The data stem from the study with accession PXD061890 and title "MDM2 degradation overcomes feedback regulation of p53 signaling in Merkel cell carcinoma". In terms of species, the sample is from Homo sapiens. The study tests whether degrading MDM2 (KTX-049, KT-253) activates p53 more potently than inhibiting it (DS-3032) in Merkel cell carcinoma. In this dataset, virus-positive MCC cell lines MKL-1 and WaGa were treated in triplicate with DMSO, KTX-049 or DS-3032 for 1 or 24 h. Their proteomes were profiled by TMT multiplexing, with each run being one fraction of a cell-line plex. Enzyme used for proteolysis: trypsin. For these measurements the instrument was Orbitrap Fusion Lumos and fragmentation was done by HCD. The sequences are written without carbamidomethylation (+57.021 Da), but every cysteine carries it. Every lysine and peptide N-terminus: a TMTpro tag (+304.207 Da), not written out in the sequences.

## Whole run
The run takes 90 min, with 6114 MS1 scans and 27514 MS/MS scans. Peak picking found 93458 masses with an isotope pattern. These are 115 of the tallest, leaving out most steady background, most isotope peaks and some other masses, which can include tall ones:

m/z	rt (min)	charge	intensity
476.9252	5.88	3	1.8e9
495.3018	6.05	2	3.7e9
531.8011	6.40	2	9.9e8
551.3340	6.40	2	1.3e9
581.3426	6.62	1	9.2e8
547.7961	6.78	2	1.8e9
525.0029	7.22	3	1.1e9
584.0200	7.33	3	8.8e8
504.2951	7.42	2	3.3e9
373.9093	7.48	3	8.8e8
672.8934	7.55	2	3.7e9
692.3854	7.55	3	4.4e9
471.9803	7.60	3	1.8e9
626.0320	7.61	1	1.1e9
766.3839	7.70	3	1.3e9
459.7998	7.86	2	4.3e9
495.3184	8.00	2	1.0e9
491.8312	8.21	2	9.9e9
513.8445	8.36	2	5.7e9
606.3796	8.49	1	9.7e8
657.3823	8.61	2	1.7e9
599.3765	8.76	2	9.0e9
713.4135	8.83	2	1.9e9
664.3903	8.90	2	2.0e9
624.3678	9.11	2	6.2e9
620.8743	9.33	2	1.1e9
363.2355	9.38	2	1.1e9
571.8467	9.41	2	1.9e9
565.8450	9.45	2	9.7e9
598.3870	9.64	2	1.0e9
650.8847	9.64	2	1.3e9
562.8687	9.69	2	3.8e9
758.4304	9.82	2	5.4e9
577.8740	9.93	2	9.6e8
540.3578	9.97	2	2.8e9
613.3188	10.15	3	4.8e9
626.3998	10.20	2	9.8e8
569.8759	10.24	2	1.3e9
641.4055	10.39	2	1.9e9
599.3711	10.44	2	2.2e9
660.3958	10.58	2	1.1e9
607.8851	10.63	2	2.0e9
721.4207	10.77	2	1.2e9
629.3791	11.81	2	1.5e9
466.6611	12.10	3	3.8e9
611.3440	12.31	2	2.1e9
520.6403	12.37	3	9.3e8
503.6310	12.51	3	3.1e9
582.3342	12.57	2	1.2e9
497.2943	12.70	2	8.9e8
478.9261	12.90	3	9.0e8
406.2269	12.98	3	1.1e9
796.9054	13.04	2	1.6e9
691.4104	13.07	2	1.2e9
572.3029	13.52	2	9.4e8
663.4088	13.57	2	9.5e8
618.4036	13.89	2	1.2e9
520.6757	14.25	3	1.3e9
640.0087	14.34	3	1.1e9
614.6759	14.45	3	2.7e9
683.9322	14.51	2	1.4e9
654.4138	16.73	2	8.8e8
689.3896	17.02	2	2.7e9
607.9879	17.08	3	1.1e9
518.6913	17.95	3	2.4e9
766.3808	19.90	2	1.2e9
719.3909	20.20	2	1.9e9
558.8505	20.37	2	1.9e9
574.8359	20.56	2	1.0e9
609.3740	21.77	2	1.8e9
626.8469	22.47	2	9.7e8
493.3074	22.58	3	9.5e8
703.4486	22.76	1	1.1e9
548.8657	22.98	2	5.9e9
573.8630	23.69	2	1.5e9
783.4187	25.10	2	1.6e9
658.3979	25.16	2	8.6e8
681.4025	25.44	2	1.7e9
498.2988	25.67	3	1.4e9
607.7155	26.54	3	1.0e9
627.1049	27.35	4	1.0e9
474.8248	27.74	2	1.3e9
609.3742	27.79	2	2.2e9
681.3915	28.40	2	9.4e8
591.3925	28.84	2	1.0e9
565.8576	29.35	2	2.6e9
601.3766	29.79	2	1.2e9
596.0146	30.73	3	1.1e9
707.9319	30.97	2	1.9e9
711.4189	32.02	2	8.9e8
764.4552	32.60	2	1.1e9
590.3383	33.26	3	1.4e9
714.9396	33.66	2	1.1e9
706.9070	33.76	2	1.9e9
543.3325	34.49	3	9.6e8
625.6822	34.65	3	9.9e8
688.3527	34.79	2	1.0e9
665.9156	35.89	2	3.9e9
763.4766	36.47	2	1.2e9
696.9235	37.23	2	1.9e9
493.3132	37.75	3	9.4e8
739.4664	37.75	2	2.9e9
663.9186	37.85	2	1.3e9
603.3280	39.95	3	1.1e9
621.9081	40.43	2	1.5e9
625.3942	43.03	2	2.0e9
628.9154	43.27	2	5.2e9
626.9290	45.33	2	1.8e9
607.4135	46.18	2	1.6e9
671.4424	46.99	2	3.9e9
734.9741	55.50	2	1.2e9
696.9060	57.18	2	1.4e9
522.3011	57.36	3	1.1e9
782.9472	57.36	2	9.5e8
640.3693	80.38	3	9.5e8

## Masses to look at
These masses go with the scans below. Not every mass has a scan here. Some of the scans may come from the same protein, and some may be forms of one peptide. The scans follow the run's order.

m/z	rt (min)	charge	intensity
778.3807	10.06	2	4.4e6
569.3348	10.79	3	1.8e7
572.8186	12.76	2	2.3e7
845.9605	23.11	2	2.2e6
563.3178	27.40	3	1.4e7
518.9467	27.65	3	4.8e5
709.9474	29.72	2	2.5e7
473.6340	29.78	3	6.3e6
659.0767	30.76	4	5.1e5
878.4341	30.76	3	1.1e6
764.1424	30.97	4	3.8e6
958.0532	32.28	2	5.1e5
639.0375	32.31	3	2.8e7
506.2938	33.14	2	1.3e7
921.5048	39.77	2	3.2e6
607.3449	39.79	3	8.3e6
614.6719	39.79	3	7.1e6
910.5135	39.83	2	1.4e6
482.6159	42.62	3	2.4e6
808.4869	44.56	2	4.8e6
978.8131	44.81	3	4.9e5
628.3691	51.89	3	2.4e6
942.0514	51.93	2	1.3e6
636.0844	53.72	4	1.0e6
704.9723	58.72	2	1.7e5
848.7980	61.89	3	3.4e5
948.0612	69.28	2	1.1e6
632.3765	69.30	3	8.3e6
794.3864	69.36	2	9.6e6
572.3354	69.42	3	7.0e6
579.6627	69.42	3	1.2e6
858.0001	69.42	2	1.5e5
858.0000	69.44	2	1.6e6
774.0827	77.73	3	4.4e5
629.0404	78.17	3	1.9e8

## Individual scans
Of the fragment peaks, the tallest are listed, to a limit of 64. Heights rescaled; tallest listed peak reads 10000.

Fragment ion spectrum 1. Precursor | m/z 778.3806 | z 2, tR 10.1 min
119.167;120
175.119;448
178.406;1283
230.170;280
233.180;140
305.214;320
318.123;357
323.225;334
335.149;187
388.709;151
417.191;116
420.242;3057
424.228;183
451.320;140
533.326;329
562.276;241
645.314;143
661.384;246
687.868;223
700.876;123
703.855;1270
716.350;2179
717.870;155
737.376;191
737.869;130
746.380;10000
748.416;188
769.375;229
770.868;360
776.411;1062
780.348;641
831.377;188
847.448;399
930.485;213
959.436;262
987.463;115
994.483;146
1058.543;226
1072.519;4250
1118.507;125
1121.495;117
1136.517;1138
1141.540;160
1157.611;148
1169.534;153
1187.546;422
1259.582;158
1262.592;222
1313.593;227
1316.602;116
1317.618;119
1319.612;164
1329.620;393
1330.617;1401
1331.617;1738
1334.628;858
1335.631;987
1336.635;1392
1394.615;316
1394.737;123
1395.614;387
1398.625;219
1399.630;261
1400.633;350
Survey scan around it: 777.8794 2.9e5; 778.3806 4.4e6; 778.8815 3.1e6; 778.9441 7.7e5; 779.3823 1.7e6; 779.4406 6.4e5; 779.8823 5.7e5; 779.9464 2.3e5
Best candidate: N[Deamidated]LQDAM[Oxidation]QVCR
Reliability: near certain
Fragment assignments: 175.119 y1, 305.214 cleaved tag, 318.123 y2-NH3, 335.149 y2, 417.191 y3-NH3, 420.242 b1, 533.326 b2, 562.276 y4, 645.314 y5-CH4SO, 661.384 b3, 716.350 y6-CH4SO, 746.380 prec-CH4SO²⁺, 748.416 a4, 769.375 prec-H2O²⁺, 776.411 b4, 780.348 y6, 831.377 y7-CH4SO, 847.448 b5, 930.485 b6-CH4SO, 959.436 y8-CH4SO, 994.483 b6, 1058.543 b7-CH4SO, 1072.519 y9-CH4SO, 1118.507 y9-H2O, 1136.517 y9, 1157.611 b8-CH4SO

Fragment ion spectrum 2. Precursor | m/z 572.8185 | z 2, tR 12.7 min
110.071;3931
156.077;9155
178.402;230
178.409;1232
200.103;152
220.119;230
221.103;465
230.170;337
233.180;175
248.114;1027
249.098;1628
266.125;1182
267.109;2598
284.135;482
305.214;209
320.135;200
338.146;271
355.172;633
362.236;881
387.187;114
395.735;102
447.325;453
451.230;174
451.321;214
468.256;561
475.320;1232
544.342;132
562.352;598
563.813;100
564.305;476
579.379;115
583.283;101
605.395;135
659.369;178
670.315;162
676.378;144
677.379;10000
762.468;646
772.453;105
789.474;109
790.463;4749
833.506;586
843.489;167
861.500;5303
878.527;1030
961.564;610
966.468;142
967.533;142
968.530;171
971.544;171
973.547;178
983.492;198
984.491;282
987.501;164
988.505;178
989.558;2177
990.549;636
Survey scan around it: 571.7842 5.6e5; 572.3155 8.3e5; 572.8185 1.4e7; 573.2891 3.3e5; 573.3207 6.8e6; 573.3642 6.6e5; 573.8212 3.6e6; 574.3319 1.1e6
Best candidate: GISDLAQH
Reliability: near certain
Fragment assignments: 110.071 H immonium, 156.077 y1, 200.103 int. AQ, 266.125 y2-H2O, 267.109 y2-NH3, 284.135 y2, 305.214 cleaved tag, 338.146 y3-NH3, 355.172 y3, 362.236 b1, 387.187 int. SDLA, 447.325 a2, 451.230 y4-NH3, 468.256 y4, 475.320 b2, 544.342 b3-H2O, 562.352 b3, 563.813 prec-H2O²⁺, 564.305 prec-NH3²⁺, 583.283 y5, 659.369 b4-H2O, 670.315 y6, 677.379 b4, 762.468 a5, 772.453 b5-H2O, 790.463 b5, 833.506 a6, 843.489 b6-H2O, 861.500 b6, 961.564 a7, 971.544 b7-H2O, 989.558 b7

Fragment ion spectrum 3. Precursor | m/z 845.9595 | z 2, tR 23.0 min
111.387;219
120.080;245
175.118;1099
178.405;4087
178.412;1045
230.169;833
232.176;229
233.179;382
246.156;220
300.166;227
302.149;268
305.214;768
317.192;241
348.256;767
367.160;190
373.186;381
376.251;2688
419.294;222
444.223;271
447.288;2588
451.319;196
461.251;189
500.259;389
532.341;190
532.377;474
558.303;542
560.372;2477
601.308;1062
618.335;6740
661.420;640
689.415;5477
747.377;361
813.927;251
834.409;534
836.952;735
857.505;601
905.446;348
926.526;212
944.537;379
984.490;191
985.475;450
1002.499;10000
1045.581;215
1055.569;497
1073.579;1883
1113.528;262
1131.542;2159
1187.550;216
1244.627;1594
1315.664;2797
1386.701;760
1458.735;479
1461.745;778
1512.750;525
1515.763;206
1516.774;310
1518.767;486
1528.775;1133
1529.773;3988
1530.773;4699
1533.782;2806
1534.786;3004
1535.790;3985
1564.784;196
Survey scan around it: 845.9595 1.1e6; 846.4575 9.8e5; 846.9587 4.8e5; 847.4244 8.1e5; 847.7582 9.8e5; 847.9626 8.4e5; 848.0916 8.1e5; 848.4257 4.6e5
Best candidate: AALEPASEPGFAAR
Reliability: near certain
Fragment assignments: 120.080 F immonium, 175.118 y1, 246.156 y2, 300.166 y3-NH3, 302.149 int. PGF, 305.214 cleaved tag, 317.192 y3, 348.256 a1, 373.186 int. PGFA, 376.251 b1, 419.294 a2, 444.223 y9-H2O²⁺, 447.288 b2, 532.377 a3, 560.372 b3, 601.308 y6-NH3, 618.335 y6, 661.420 a4, 689.415 b4, 747.377 y7, 834.409 y8, 836.952 prec-H2O²⁺, 857.505 b6, 905.446 y9, 926.526 b7-H2O, 944.537 b7, 984.490 y10-H2O, 985.475 y10-NH3, 1002.499 y10, 1045.581 a8, 1055.569 b8-H2O, 1073.579 b8, 1113.528 y11-H2O, 1131.542 y11, 1244.627 y12, 1315.664 y13

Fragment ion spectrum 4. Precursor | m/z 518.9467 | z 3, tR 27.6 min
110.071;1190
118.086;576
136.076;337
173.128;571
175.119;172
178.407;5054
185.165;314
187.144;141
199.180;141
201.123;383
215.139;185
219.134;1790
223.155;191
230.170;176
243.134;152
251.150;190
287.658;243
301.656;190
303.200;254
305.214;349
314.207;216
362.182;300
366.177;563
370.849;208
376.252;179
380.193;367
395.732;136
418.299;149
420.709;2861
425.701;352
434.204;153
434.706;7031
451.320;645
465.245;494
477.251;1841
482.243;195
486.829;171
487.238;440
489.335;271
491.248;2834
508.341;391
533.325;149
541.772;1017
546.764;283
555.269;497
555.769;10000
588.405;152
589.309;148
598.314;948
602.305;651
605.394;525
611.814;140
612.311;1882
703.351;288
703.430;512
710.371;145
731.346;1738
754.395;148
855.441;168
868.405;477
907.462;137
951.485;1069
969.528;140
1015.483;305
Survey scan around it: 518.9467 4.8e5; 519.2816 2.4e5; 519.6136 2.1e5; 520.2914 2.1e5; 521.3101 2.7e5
Best candidate: CHEHIEILTV
Reliability: near certain
Fragment assignments: 110.071 H immonium, 118.086 y1, 187.144 int. LT-CO, 201.123 y2-H2O, 215.139 int. LT, 219.134 y2, 223.155 int. HI-CO, 243.134 int. IE, 251.150 int. HI, 301.656 b2²⁺, 305.214 cleaved tag, 314.207 y3-H2O, 362.182 int. EHI-H2O, 366.177 b3²⁺, 380.193 int. EHI, 425.701 b4-H2O²⁺, 434.706 b4²⁺, 465.245 b1, 482.243 b5-H2O²⁺, 491.248 b5²⁺, 546.764 b6-H2O²⁺, 555.769 b6²⁺, 602.305 b2, 612.311 b7²⁺, 703.351 a3, 710.371 b9-H2O²⁺, 731.346 b3, 868.405 b4

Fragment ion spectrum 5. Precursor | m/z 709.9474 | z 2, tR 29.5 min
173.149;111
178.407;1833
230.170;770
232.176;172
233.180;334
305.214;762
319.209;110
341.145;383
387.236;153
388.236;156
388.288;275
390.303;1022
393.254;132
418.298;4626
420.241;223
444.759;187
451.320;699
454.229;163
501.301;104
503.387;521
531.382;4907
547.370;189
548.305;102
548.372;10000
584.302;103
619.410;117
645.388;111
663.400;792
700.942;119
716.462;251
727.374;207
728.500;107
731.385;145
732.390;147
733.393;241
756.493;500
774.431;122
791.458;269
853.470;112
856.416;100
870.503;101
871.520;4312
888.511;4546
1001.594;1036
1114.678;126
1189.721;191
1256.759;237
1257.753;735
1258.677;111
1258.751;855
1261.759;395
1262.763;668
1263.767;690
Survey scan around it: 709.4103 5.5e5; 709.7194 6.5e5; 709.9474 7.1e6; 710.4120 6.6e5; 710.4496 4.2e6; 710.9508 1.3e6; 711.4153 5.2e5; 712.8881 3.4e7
Best candidate: LLPQDPK
Reliability: near certain
Fragment assignments: 305.214 cleaved tag, 341.145 int. PQD, 390.303 a1, 418.298 b1, 444.759 y5²⁺, 451.320 y1, 454.229 int. LPQD, 501.301 y6²⁺, 503.387 a2, 531.382 b2, 548.372 y2, 645.388 y3-H2O, 663.400 y3, 700.942 prec-H2O²⁺, 728.500 a4, 756.493 b4, 774.431 y4-NH3, 791.458 y4, 870.503 y5-H2O, 871.520 b5, 888.511 y5, 1001.594 y6

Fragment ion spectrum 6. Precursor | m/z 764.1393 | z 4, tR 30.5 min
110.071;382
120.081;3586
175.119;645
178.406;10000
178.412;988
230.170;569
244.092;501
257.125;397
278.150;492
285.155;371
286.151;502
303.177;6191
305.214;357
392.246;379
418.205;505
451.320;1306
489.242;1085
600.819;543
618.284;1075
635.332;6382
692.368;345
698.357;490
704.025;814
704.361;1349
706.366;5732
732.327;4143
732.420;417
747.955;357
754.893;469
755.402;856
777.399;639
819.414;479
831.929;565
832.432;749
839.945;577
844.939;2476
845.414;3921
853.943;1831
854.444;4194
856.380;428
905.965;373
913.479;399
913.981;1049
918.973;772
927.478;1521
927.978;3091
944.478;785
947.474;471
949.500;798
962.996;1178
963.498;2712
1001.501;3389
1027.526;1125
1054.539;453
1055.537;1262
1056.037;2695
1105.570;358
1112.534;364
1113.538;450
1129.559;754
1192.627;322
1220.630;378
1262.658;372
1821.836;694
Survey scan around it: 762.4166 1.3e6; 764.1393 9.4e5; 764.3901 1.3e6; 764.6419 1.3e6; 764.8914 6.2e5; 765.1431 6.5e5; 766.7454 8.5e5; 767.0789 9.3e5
Best candidate: SAGDPSQPRPNPPTFAQGVINEADQR
Reliability: near certain
Fragment assignments: 120.081 F immonium, 175.119 y1, 244.092 int. NE, 257.125 int. AQG, 285.155 int. QGV, 286.151 y2-NH3, 303.177 y2, 305.214 cleaved tag, 392.246 b1, 418.205 y3, 489.242 y4, 600.819 b9²⁺, 618.284 y5, 635.332 b4, 706.366 b11²⁺, 732.327 y6, 754.893 b12²⁺, 819.414 b6, 844.939 b14-H2O²⁺, 845.414 y7, 853.943 b14²⁺, 927.478 b15²⁺, 927.978 b15²⁺ isotope, 944.478 y8, 947.474 b7, 962.996 b16²⁺, 1001.501 y9, 1055.537 b18²⁺, 1056.037 b18²⁺ isotope, 1112.534 y10-NH3, 1113.538 y10-NH3 isotope, 1129.559 y10

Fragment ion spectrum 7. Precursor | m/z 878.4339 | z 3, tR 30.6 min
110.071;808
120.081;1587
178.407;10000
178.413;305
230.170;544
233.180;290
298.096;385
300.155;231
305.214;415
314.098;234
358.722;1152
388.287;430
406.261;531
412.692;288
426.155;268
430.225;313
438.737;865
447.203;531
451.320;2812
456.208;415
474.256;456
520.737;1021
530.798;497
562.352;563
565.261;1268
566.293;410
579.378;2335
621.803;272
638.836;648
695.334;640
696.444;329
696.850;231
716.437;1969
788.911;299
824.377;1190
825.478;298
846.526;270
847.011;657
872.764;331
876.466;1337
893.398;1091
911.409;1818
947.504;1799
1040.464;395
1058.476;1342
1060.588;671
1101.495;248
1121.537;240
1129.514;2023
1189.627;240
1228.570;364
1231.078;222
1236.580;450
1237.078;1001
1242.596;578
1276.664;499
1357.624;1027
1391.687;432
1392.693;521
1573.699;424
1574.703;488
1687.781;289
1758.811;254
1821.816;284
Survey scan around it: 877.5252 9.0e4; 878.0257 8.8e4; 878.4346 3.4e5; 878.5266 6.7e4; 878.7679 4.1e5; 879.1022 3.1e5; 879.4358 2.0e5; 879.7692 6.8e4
Best candidate: TCEESFALDSELACHQK
Reliability: near certain
Fragment assignments: 110.071 H immonium, 120.081 F immonium, 298.096 int. CH, 300.155 int. ALD, 305.214 cleaved tag, 358.722 y3²⁺, 406.261 b1, 426.155 int. CHQ, 430.225 y4-NH3²⁺, 438.737 y4²⁺, 451.320 y1, 474.256 y5²⁺, 530.798 y6²⁺, 562.352 y2-NH3, 566.293 b2, 579.378 y2, 638.836 y8²⁺, 695.334 b3, 716.437 y3, 824.377 b4, 872.764 prec-NH3³⁺, 876.466 y4, 893.398 b5-H2O, 911.409 b5, 947.504 y5, 1040.464 b6-H2O, 1058.476 b6, 1060.588 y6, 1129.514 b7, 1189.627 y7, 1242.596 b8, 1276.664 y8, 1357.624 b9, 1391.687 y9, 1392.693 y9 isotope, 1573.699 b11, 1574.703 b11 isotope

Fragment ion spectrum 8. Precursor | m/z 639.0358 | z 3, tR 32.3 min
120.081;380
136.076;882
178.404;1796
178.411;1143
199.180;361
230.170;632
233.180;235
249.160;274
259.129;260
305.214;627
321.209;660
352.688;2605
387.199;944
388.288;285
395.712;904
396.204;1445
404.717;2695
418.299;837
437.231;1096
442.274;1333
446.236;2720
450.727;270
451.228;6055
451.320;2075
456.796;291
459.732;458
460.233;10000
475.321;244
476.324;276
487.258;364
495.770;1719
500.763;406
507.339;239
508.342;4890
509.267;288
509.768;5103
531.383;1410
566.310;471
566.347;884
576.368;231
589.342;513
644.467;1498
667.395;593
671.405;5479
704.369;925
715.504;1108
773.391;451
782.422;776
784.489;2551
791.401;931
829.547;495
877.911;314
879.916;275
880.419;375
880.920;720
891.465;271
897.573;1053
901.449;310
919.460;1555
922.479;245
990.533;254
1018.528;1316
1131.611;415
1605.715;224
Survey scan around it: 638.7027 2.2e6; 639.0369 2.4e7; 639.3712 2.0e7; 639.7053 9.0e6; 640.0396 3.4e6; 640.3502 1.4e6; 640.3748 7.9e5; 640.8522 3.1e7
Best candidate: HFDSQVIIYGK
Reliability: near certain
Fragment assignments: 120.081 F immonium, 136.076 Y immonium, 305.214 cleaved tag, 352.688 b3²⁺, 387.199 b4-H2O²⁺, 396.204 b4²⁺, 442.274 b1, 451.228 b5-H2O²⁺, 451.320 y1, 460.233 b5²⁺, 500.763 b6-H2O²⁺, 508.342 y2, 509.768 b6²⁺, 566.310 b7²⁺, 589.342 b2, 671.405 y3, 704.369 b3, 773.391 b4-H2O, 784.489 y4, 791.401 b4, 891.465 a5, 897.573 y5, 901.449 b5-H2O, 919.460 b5, 990.533 a6, 1018.528 b6, 1131.611 b7

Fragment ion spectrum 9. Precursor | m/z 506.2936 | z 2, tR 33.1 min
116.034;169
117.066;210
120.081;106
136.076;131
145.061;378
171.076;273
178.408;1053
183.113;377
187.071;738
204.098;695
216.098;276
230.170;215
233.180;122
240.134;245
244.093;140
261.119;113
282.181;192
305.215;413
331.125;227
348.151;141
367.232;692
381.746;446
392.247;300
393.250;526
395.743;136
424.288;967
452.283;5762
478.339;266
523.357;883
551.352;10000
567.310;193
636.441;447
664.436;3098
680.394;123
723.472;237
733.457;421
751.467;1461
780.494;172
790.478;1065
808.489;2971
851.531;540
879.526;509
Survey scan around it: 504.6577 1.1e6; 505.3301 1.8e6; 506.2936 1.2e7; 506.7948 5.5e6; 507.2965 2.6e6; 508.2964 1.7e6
Best candidate: FVLSGAN
Reliability: near certain
Fragment assignments: 116.034 y1-NH3, 117.066 int. SG-CO, 120.081 F immonium, 145.061 int. SG, 187.071 y2-NH3, 204.098 y2, 216.098 int. SGA, 244.093 y3-NH3, 261.119 y3, 305.215 cleaved tag, 331.125 y4-NH3, 348.151 y4, 424.288 a1, 452.283 b1, 523.357 a2, 551.352 b2, 636.441 a3, 664.436 b3, 723.472 a4, 733.457 b4-H2O, 751.467 b4, 780.494 a5, 790.478 b5-H2O, 808.489 b5, 851.531 a6, 879.526 b6

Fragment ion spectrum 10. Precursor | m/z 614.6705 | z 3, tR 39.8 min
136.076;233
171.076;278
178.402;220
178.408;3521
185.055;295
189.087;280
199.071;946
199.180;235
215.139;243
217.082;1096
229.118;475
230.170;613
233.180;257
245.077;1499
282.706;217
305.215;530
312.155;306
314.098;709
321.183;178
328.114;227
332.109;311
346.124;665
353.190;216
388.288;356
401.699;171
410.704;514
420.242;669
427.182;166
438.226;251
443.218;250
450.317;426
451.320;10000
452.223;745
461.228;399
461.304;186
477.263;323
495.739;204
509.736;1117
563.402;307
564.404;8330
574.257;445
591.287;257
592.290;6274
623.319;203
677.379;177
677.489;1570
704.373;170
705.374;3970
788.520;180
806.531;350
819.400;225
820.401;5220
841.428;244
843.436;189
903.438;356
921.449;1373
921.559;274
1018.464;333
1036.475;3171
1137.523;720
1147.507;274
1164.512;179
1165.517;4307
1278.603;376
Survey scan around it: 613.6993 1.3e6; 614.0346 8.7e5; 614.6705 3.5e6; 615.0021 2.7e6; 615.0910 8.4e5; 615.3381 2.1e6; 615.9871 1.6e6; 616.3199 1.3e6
Best candidate: DGDLDTDELLK
Reliability: near certain
Fragment assignments: 189.087 int. DT-CO, 199.071 int. DT-H2O, 217.082 int. DT, 229.118 int. DL, 245.077 int. DE, 282.706 y2²⁺, 305.215 cleaved tag, 314.098 int. DTD-H2O, 328.114 int. TDE-H2O, 332.109 int. DTD, 346.124 int. TDE, 420.242 b1, 451.320 y1, 477.263 b2, 564.404 y2, 592.290 b3, 677.379 a4, 677.489 y3, 705.374 b4, 788.520 y4-H2O, 806.531 y4, 820.401 b5, 903.438 b6-H2O, 921.449 b6, 921.559 y5, 1018.464 b7-H2O, 1036.475 b7, 1137.523 a8, 1147.507 b8-H2O, 1165.517 b8, 1278.603 b9

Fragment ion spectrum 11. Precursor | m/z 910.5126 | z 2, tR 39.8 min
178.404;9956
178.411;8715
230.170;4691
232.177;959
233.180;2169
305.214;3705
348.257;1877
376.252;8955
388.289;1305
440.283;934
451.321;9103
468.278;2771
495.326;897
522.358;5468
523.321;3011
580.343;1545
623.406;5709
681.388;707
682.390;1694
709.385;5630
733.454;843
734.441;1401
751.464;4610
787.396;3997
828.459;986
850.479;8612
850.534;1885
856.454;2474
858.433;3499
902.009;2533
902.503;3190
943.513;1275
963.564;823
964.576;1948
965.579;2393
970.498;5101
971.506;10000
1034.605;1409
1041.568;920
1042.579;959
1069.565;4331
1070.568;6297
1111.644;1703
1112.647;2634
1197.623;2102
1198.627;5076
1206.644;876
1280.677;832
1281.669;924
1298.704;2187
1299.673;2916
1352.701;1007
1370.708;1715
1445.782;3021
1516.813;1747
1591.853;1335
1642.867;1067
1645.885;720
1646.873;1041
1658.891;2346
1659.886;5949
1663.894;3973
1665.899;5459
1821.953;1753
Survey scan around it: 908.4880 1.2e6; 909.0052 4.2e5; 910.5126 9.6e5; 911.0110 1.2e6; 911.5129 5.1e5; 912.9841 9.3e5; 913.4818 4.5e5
Best candidate: AFGEFNVQTAK
Reliability: near certain
Fragment assignments: 305.214 cleaved tag, 348.257 a1, 376.252 b1, 451.321 y1, 495.326 a2, 522.358 y2, 523.321 b2, 580.343 b3, 623.406 y3, 681.388 a4, 709.385 b4, 733.454 y4-H2O, 734.441 y4-NH3, 751.464 y4, 828.459 a5, 850.534 y5, 856.454 b5, 902.009 prec-NH3²⁺, 902.503 prec-NH3²⁺ isotope, 964.576 y6, 970.498 b6, 1041.568 a7, 1042.579 a7 isotope, 1069.565 b7, 1111.644 y7, 1197.623 b8

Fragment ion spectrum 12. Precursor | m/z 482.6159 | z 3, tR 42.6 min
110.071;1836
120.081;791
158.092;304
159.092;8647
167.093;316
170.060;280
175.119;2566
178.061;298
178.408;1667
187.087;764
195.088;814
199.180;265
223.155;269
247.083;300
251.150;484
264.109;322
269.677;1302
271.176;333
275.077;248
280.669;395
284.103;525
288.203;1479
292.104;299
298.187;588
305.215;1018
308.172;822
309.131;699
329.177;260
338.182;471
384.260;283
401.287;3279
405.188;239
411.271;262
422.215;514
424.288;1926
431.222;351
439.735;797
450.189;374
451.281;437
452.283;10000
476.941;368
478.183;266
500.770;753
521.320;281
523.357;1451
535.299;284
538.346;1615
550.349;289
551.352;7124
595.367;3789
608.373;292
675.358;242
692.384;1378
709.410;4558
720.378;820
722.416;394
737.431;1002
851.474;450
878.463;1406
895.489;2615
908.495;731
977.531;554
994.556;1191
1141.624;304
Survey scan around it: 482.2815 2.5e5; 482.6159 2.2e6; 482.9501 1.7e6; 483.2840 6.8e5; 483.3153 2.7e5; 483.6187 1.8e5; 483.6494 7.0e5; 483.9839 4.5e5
Best candidate: FVWNGHLLR
Reliability: near certain
Fragment assignments: 110.071 H immonium, 120.081 F immonium, 158.092 y1-NH3, 159.092 W immonium, 167.093 int. GH-CO, 175.119 y1, 195.088 int. GH, 223.155 int. HL-CO, 251.150 int. HL, 269.677 y4²⁺, 271.176 y2-NH3, 288.203 y2, 298.187 y5²⁺, 305.215 cleaved tag, 308.172 int. GHL, 309.131 int. NGH, 384.260 y3-NH3, 401.287 y3, 422.215 int. NGHL, 424.288 a1, 439.735 y7-NH3²⁺, 452.283 b1, 476.941 prec-NH3³⁺, 521.320 y4-NH3, 523.357 a2, 538.346 y4, 551.352 b2, 595.367 y5, 692.384 y6-NH3, 709.410 y6, 737.431 b3, 851.474 b4, 878.463 y7-NH3, 895.489 y7, 908.495 b5, 977.531 y8-NH3, 994.556 y8

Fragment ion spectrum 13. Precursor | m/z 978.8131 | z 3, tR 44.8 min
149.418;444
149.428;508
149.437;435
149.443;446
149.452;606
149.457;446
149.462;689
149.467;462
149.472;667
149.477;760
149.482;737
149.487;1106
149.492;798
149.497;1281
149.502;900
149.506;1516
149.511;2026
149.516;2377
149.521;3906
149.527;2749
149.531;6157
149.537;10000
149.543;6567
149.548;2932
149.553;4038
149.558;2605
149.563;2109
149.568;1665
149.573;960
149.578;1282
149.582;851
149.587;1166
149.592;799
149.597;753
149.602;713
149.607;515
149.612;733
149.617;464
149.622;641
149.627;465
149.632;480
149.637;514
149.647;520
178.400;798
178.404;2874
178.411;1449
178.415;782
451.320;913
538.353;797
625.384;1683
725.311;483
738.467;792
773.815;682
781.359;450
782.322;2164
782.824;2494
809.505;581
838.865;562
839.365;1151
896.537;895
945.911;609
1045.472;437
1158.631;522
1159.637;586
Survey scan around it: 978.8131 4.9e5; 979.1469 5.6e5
Best candidate: DTEHEESSNDDLVDFSALSSK at M+1
Reliability: very likely
Fragment assignments: 451.320 y1, 538.353 y2, 625.384 y3, 738.467 y4, 773.815 b11-NH3²⁺, 782.322 b11²⁺, 782.824 b11²⁺ isotope, 809.505 y5, 838.865 b12²⁺, 839.365 b12²⁺ isotope, 896.537 y6, 945.911 b14²⁺, 1045.472 b6, 1158.631 y8, 1159.637 y8 isotope

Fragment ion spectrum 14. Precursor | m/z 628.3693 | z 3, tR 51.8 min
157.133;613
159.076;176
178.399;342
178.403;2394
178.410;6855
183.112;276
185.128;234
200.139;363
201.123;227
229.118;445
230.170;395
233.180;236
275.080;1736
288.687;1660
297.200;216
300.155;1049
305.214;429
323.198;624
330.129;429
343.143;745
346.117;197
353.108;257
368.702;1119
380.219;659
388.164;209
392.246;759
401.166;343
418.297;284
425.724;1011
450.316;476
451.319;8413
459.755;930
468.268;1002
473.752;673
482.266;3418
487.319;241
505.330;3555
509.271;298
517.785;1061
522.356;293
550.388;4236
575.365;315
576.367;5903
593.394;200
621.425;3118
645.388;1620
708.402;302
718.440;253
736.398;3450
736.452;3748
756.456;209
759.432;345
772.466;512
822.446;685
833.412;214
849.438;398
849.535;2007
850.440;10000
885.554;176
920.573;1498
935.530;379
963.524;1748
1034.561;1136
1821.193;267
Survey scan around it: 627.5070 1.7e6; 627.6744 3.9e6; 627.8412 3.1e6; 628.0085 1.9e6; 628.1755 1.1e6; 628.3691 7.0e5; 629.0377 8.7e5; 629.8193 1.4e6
Best candidate: SLACNIALDAVK
Reliability: near certain
Fragment assignments: 157.133 int. LA-CO, 185.128 int. LA, 201.123 int. LD-CO, 229.118 int. LD, 275.080 int. CN, 300.155 int. ALD, 305.214 cleaved tag, 346.117 int. ACN, 388.164 int. CNI, 392.246 b1, 451.319 y1, 487.319 b2-H2O, 505.330 b2, 550.388 y2, 576.367 b3, 621.425 y3, 708.402 a4, 718.440 y4-H2O, 736.398 b4, 736.452 y4, 822.446 a5, 833.412 b5-NH3, 849.535 y5, 850.440 b5, 920.573 y6, 935.530 a6, 963.524 b6, 1034.561 b7

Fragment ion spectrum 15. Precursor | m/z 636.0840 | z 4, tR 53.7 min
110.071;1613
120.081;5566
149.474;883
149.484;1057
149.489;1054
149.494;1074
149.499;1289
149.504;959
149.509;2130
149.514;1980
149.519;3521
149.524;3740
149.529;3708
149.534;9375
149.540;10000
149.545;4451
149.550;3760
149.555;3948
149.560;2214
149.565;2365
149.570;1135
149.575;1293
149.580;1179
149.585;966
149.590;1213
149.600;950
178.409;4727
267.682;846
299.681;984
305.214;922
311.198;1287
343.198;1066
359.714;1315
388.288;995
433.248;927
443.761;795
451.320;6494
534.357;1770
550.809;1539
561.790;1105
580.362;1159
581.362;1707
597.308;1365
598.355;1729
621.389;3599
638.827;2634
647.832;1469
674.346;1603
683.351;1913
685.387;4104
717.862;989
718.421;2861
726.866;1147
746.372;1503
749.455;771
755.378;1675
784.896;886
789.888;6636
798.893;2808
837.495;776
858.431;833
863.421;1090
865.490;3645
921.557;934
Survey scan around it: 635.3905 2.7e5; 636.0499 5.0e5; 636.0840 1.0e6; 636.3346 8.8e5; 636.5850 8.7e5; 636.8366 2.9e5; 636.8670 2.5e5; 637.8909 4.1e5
Best candidate: LYHFPCATASGSFLSM[Oxidation]K
Reliability: near certain
Fragment assignments: 110.071 H immonium, 120.081 F immonium, 267.682 y2-CH4SO²⁺, 299.681 y2²⁺, 305.214 cleaved tag, 311.198 y3-CH4SO²⁺, 343.198 y3²⁺, 359.714 b3²⁺, 433.248 b4²⁺, 451.320 y1, 534.357 y2-CH4SO, 561.790 b6²⁺, 581.362 b2, 597.308 b7²⁺, 598.355 y2, 621.389 y3-CH4SO, 638.827 b8-H2O²⁺, 647.832 b8²⁺, 674.346 b9-H2O²⁺, 683.351 b9²⁺, 685.387 y3, 717.862 b10-H2O²⁺, 718.421 b3, 726.866 b10²⁺, 746.372 b11-H2O²⁺, 755.378 b11²⁺, 789.888 b12-H2O²⁺, 798.893 b12²⁺, 837.495 a4, 863.421 b13-H2O²⁺, 865.490 b4

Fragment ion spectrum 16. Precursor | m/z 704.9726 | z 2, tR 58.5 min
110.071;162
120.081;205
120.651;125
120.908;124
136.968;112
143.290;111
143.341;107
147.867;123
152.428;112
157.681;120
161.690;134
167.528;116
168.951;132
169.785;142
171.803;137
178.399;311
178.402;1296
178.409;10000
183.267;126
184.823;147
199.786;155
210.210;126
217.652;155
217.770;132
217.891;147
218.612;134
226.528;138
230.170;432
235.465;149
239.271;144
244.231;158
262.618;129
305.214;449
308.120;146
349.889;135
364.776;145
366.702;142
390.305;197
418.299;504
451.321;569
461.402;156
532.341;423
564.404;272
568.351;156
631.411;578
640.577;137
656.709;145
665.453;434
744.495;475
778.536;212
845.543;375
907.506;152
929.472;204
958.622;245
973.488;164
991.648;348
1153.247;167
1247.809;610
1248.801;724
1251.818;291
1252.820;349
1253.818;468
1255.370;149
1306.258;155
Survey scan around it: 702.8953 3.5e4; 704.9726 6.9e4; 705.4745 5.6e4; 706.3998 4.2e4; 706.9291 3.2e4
Best candidate: LNVLTLK
Reliability: near certain
Fragment assignments: 305.214 cleaved tag, 390.305 a1, 418.299 b1, 451.321 y1, 532.341 b2, 564.404 y2, 631.411 b3, 665.453 y3, 744.495 b4, 778.536 y4, 845.543 b5, 958.622 b6, 991.648 y6

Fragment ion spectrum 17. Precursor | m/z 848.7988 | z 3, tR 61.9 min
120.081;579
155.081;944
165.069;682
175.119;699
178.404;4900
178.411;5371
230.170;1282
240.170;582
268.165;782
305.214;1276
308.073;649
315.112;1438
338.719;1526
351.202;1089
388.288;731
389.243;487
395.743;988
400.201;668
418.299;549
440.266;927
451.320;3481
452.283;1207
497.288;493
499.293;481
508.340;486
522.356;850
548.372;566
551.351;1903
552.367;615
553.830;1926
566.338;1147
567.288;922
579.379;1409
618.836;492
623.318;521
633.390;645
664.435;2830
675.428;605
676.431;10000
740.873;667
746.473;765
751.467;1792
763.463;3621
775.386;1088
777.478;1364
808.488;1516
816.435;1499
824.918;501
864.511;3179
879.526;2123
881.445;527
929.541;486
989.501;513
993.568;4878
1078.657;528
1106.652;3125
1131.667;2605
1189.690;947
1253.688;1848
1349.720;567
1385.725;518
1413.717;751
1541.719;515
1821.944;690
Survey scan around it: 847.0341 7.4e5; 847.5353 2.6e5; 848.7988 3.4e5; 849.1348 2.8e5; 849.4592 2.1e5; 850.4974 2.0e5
Against scan 9, the neutral mass is about 1532.80 Da heavier. Shared peaks include scan 9's b1, b2, b3, b4, b5 and b6.
Best candidate: FVLSGANIM[Oxidation]CPGLTSPGAK
Reliability: near certain
Fragment assignments: 120.081 F immonium, 155.081 int. PG, 268.165 int. PGL, 305.214 cleaved tag, 308.073 int. M[Oxidation]C, 315.112 int. CPG, 338.719 y4²⁺, 451.320 y1, 452.283 b1, 522.356 y2, 551.351 b2, 566.338 y9²⁺, 579.379 y3, 664.435 b3, 676.431 y4, 751.467 b4, 763.463 y5, 808.488 b5, 824.918 y13-NH3²⁺, 864.511 y6, 879.526 b6, 993.568 b7, 1078.657 a8, 1106.652 b8, 1131.667 y9, 1189.690 b9-CH4SO, 1253.688 b9, 1349.720 b10-CH4SO, 1385.725 a10, 1413.717 b10

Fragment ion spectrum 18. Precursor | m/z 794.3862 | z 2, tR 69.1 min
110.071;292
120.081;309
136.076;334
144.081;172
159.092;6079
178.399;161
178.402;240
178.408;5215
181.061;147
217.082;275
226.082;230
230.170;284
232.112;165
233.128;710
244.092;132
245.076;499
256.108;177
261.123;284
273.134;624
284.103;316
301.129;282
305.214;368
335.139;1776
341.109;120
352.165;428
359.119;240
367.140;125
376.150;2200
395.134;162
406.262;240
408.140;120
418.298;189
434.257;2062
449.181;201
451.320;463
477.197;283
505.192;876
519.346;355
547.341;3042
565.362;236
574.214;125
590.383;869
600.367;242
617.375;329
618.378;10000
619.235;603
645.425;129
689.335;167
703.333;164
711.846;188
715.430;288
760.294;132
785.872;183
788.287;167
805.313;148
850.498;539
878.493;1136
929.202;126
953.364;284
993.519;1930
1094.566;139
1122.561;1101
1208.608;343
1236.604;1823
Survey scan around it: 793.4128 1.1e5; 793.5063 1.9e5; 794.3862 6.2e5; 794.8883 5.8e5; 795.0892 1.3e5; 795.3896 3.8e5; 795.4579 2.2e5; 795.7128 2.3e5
Best candidate: ELAPYDENWF
Reliability: near certain
Fragment assignments: 120.081 F immonium, 136.076 Y immonium, 159.092 W immonium, 217.082 int. DE-CO, 226.082 int. EN-H2O, 233.128 int. PY-CO, 244.092 int. EN, 245.076 int. DE, 261.123 int. PY, 273.134 int. NW-CO, 301.129 int. NW, 305.214 cleaved tag, 341.109 int. DEN-H2O, 352.165 y2, 359.119 int. DEN, 376.150 int. PYD, 406.262 a1, 408.140 int. YDE, 434.257 b1, 449.181 y3-NH3, 505.192 int. PYDE, 519.346 a2, 547.341 b2, 590.383 a3, 600.367 b3-H2O, 618.378 b3, 619.235 int. PYDEN, 715.430 b4, 785.872 prec-NH3²⁺, 805.313 int. PYDENW, 850.498 a5, 878.493 b5, 953.364 y7-NH3, 993.519 b6, 1094.566 a7, 1122.561 b7, 1208.608 a8, 1236.604 b8

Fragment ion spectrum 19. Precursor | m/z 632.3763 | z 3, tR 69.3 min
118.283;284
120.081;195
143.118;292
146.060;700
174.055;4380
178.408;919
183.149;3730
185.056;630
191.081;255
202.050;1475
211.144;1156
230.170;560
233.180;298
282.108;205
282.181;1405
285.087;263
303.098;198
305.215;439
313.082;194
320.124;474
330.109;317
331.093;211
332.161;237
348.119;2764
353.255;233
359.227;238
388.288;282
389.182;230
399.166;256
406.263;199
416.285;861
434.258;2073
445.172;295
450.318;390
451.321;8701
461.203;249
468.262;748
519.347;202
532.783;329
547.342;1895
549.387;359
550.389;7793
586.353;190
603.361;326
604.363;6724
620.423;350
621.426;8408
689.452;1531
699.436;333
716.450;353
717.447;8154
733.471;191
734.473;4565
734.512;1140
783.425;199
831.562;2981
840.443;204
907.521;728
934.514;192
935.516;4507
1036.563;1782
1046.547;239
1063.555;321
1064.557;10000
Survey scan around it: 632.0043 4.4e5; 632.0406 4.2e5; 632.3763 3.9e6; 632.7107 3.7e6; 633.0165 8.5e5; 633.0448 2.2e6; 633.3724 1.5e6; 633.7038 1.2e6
Best candidate: ELGIW[Dioxidation]EPLAVK
Reliability: very likely
Fragment assignments: 183.149 int. PL-CO, 211.144 int. PL, 282.181 int. PLA, 305.215 cleaved tag, 320.124 int. W[Dioxidation]E-CO, 330.109 int. W[Dioxidation]E-H2O, 332.161 int. IW[Dioxidation], 348.119 int. W[Dioxidation]E, 389.182 int. GIW[Dioxidation], 406.263 a1, 416.285 y5²⁺, 434.258 b1, 445.172 int. W[Dioxidation]EP, 451.321 y1, 461.203 int. IW[Dioxidation]E, 519.347 a2, 547.342 b2, 550.389 y2, 586.353 b3-H2O, 604.363 b3, 621.426 y3, 689.452 a4, 699.436 b4-H2O, 717.447 b4, 734.512 y4, 831.562 y5, 907.521 a5, 935.516 b5, 1036.563 a6, 1046.547 b6-H2O, 1064.557 b6

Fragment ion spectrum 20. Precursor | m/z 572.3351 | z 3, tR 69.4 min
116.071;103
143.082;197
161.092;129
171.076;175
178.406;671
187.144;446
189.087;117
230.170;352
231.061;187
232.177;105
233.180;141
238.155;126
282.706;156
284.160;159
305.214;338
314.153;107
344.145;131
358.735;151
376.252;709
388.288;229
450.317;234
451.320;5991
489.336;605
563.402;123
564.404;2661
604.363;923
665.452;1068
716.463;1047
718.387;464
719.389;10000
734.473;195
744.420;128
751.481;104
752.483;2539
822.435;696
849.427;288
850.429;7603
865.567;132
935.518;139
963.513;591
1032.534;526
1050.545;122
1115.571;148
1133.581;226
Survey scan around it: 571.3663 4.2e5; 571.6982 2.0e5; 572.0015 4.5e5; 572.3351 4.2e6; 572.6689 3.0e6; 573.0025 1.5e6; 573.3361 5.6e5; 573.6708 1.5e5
Best candidate: ALDDMISTLK
Reliability: near certain
Fragment assignments: 161.092 int. ST-CO, 171.076 int. ST-H2O, 189.087 int. ST, 231.061 int. DD, 282.706 y2²⁺, 305.214 cleaved tag, 344.145 int. LDD, 376.252 b1, 451.320 y1, 489.336 b2, 564.404 y2, 604.363 b3, 665.452 y3, 719.389 b4, 734.473 y4-H2O, 752.483 y4, 822.435 a5, 850.429 b5, 865.567 y5, 935.518 a6, 963.513 b6, 1032.534 b7-H2O, 1050.545 b7, 1133.581 b8-H2O

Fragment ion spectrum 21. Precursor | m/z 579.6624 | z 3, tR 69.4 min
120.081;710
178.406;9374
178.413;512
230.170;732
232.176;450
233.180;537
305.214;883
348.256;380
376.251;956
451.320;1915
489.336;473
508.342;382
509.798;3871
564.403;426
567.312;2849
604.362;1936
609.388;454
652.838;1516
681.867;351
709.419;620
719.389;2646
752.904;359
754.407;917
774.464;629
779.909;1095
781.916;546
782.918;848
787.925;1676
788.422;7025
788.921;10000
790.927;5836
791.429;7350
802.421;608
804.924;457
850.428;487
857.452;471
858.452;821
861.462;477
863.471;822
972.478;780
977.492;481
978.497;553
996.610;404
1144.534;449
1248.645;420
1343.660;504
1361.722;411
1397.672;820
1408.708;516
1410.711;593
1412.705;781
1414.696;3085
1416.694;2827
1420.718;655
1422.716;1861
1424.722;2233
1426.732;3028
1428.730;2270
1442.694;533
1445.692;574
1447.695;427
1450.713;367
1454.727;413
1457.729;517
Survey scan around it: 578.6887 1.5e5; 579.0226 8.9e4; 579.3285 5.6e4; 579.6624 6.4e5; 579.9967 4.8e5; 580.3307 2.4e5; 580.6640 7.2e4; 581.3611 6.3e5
Best candidate: no reliable match

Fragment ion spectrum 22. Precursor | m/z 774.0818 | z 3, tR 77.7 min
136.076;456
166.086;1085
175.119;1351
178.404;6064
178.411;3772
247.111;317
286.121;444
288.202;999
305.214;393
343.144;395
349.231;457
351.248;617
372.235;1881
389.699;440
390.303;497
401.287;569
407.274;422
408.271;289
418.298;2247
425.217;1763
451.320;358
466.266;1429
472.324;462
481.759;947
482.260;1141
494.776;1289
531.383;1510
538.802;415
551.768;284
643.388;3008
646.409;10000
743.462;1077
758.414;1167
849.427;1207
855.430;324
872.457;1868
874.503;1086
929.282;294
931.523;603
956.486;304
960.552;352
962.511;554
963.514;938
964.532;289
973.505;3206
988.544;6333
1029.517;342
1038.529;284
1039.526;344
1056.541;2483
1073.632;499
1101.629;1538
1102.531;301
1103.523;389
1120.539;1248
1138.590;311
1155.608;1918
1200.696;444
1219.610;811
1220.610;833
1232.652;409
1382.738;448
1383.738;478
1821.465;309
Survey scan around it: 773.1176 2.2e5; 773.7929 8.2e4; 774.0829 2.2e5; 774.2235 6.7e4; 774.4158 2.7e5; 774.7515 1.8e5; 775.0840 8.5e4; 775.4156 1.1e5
Best candidate: LLDPMGGIVM[Oxidation]TNDGNAILR
Reliability: near certain
Fragment assignments: 175.119 y1, 247.111 int. VM[Oxidation], 286.121 int. PMG, 288.202 y2, 305.214 cleaved tag, 343.144 int. PMGG, 390.303 a1, 401.287 y3, 418.298 b1, 472.324 y4, 531.383 b2, 551.768 y10-H2O²⁺, 643.388 y6, 646.409 b3, 743.462 b4, 758.414 y7, 855.430 y8-NH3, 872.457 y8, 874.503 b5, 931.523 b6, 956.486 y9-NH3, 960.552 a7, 973.505 y9, 988.544 b7, 1056.541 y10-CH4SO, 1073.632 a8, 1101.629 b8, 1102.531 y10-H2O, 1103.523 y10-NH3, 1120.539 y10, 1155.608 y11-CH4SO, 1200.696 b9, 1219.610 y11, 1220.610 y11 isotope, 1382.738 y14-CH4SO, 1383.738 y14-CH4SO isotope

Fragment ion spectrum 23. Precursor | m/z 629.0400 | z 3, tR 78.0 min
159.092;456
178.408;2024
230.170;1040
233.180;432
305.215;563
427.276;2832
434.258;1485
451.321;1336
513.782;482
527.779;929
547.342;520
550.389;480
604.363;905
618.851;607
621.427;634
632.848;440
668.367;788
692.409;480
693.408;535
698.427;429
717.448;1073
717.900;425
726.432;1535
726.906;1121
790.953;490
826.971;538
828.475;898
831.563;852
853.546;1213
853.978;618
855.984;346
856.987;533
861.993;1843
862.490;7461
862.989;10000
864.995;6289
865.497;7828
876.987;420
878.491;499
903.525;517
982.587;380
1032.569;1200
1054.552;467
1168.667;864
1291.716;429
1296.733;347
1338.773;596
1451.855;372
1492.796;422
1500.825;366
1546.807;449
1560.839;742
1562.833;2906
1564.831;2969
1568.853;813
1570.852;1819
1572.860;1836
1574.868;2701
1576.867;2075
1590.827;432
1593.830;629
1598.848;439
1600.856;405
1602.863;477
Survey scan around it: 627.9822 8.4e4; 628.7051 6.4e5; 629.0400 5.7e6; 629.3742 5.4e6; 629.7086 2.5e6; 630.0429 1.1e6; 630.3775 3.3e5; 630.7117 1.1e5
Best candidate: ELGIWEPLAVK with a sodium ion in place of a proton (+21.982 Da) (unlocalised)
Reliability: toss-up
Fragment assignments: 159.092 W immonium, 305.215 cleaved tag, 434.258 b1, 451.321 y1, 547.342 b2, 550.389 y2, 604.363 b3, 621.427 y3, 717.448 b4, 726.432 y10²⁺, 831.563 y5, 903.525 b5, 982.587 y6, 1054.552 b6, 1168.667 y7, 1338.773 y9, 1451.855 y10

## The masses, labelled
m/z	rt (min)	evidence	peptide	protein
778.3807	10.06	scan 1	N[Deamidated]LQDAM[Oxidation]QVCR	CCT3
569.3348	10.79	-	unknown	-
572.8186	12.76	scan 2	GISDLAQH	CCT3
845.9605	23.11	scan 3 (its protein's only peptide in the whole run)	AALEPASEPGFAAR	PPP1R3E (rests on one peptide)
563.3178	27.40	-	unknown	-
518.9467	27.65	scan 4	CHEHIEILTV	MCTS1
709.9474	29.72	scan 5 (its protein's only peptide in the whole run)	LLPQDPK	GSTZ1 (rests on one peptide)
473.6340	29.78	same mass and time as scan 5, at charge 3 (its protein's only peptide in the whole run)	LLPQDPK	GSTZ1 (rests on one peptide)
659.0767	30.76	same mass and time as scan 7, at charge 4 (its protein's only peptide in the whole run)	TCEESFALDSELACHQK	ZNF597 (rests on one peptide)
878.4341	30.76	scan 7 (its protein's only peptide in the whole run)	TCEESFALDSELACHQK	ZNF597 (rests on one peptide)
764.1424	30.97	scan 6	SAGDPSQPRPNPPTFAQGVINEADQR	KMT2D
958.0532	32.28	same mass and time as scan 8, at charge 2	HFDSQVIIYGK	SACM1L
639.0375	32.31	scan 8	HFDSQVIIYGK	SACM1L
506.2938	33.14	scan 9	FVLSGAN	MCTS1 (or a close relative)
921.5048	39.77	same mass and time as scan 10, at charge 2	DGDLDTDELLK	KMT2D
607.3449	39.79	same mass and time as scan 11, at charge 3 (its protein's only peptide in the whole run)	AFGEFNVQTAK	APPBP2 (rests on one peptide)
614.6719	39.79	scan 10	DGDLDTDELLK	KMT2D
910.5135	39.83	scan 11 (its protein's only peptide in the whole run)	AFGEFNVQTAK	APPBP2 (rests on one peptide)
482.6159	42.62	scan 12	FVWNGHLLR	SACM1L
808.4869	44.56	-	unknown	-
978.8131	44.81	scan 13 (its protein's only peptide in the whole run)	DTEHEESSNDDLVDFSALSSK at M+1	CASZ1 (rests on one peptide)
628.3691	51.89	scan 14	SLACNIALDAVK	CCT3
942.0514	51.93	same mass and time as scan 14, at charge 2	SLACNIALDAVK	CCT3
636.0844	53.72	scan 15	LYHFPCATASGSFLSM[Oxidation]K	KMT2D
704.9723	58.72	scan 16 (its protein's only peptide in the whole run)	LNVLTLK	PID1 (rests on one peptide)
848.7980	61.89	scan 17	FVLSGANIM[Oxidation]CPGLTSPGAK	MCTS1 (or a close relative)
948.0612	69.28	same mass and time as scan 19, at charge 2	ELGIW[Dioxidation]EPLAVK	CCT3
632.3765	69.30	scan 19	ELGIW[Dioxidation]EPLAVK	CCT3
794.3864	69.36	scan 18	ELAPYDENWF	RPS19
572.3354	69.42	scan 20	ALDDMISTLK	CCT3
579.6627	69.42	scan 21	unknown	-
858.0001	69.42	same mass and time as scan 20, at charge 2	ALDDMISTLK	CCT3
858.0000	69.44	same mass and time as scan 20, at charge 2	ALDDMISTLK	CCT3
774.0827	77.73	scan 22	LLDPMGGIVM[Oxidation]TNDGNAILR	CCT3
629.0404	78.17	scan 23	ELGIWEPLAVK with a sodium ion in place of a proton (+21.982 Da) (unlocalised) (only a guess)	CCT3, if the peptide is right

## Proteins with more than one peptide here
- Scans 1, 2, 14, 19, 20 and 22: 6 peptides of T-complex protein 1 subunit gamma (CCT3, P49368). These scans cover residues 50-68, 129-138, 170-181, 295-302, 390-399 and 492-502 of its 545 residues. Scan 23 may belong here too.
- Scans 4, 9 and 17: 3 peptides of Malignant T-cell-amplified sequence 1 (MCTS1, Q9ULC4). These scans cover residues 55-64 and 104-122 of its 181 residues. 2 of the peptides could also come from a close relative.
- Scans 6, 10 and 15: 3 peptides of Histone-lysine N-methyltransferase 2D (KMT2D, O14686). These scans cover residues 192-208, 1642-1652 and 3483-3508 of its 5537 residues.
- Scans 8 and 12: 2 peptides of Phosphatidylinositol-3-phosphatase SAC1 (SACM1L, Q9NTJ5). These scans cover residues 166-174 and 291-301 of its 587 residues.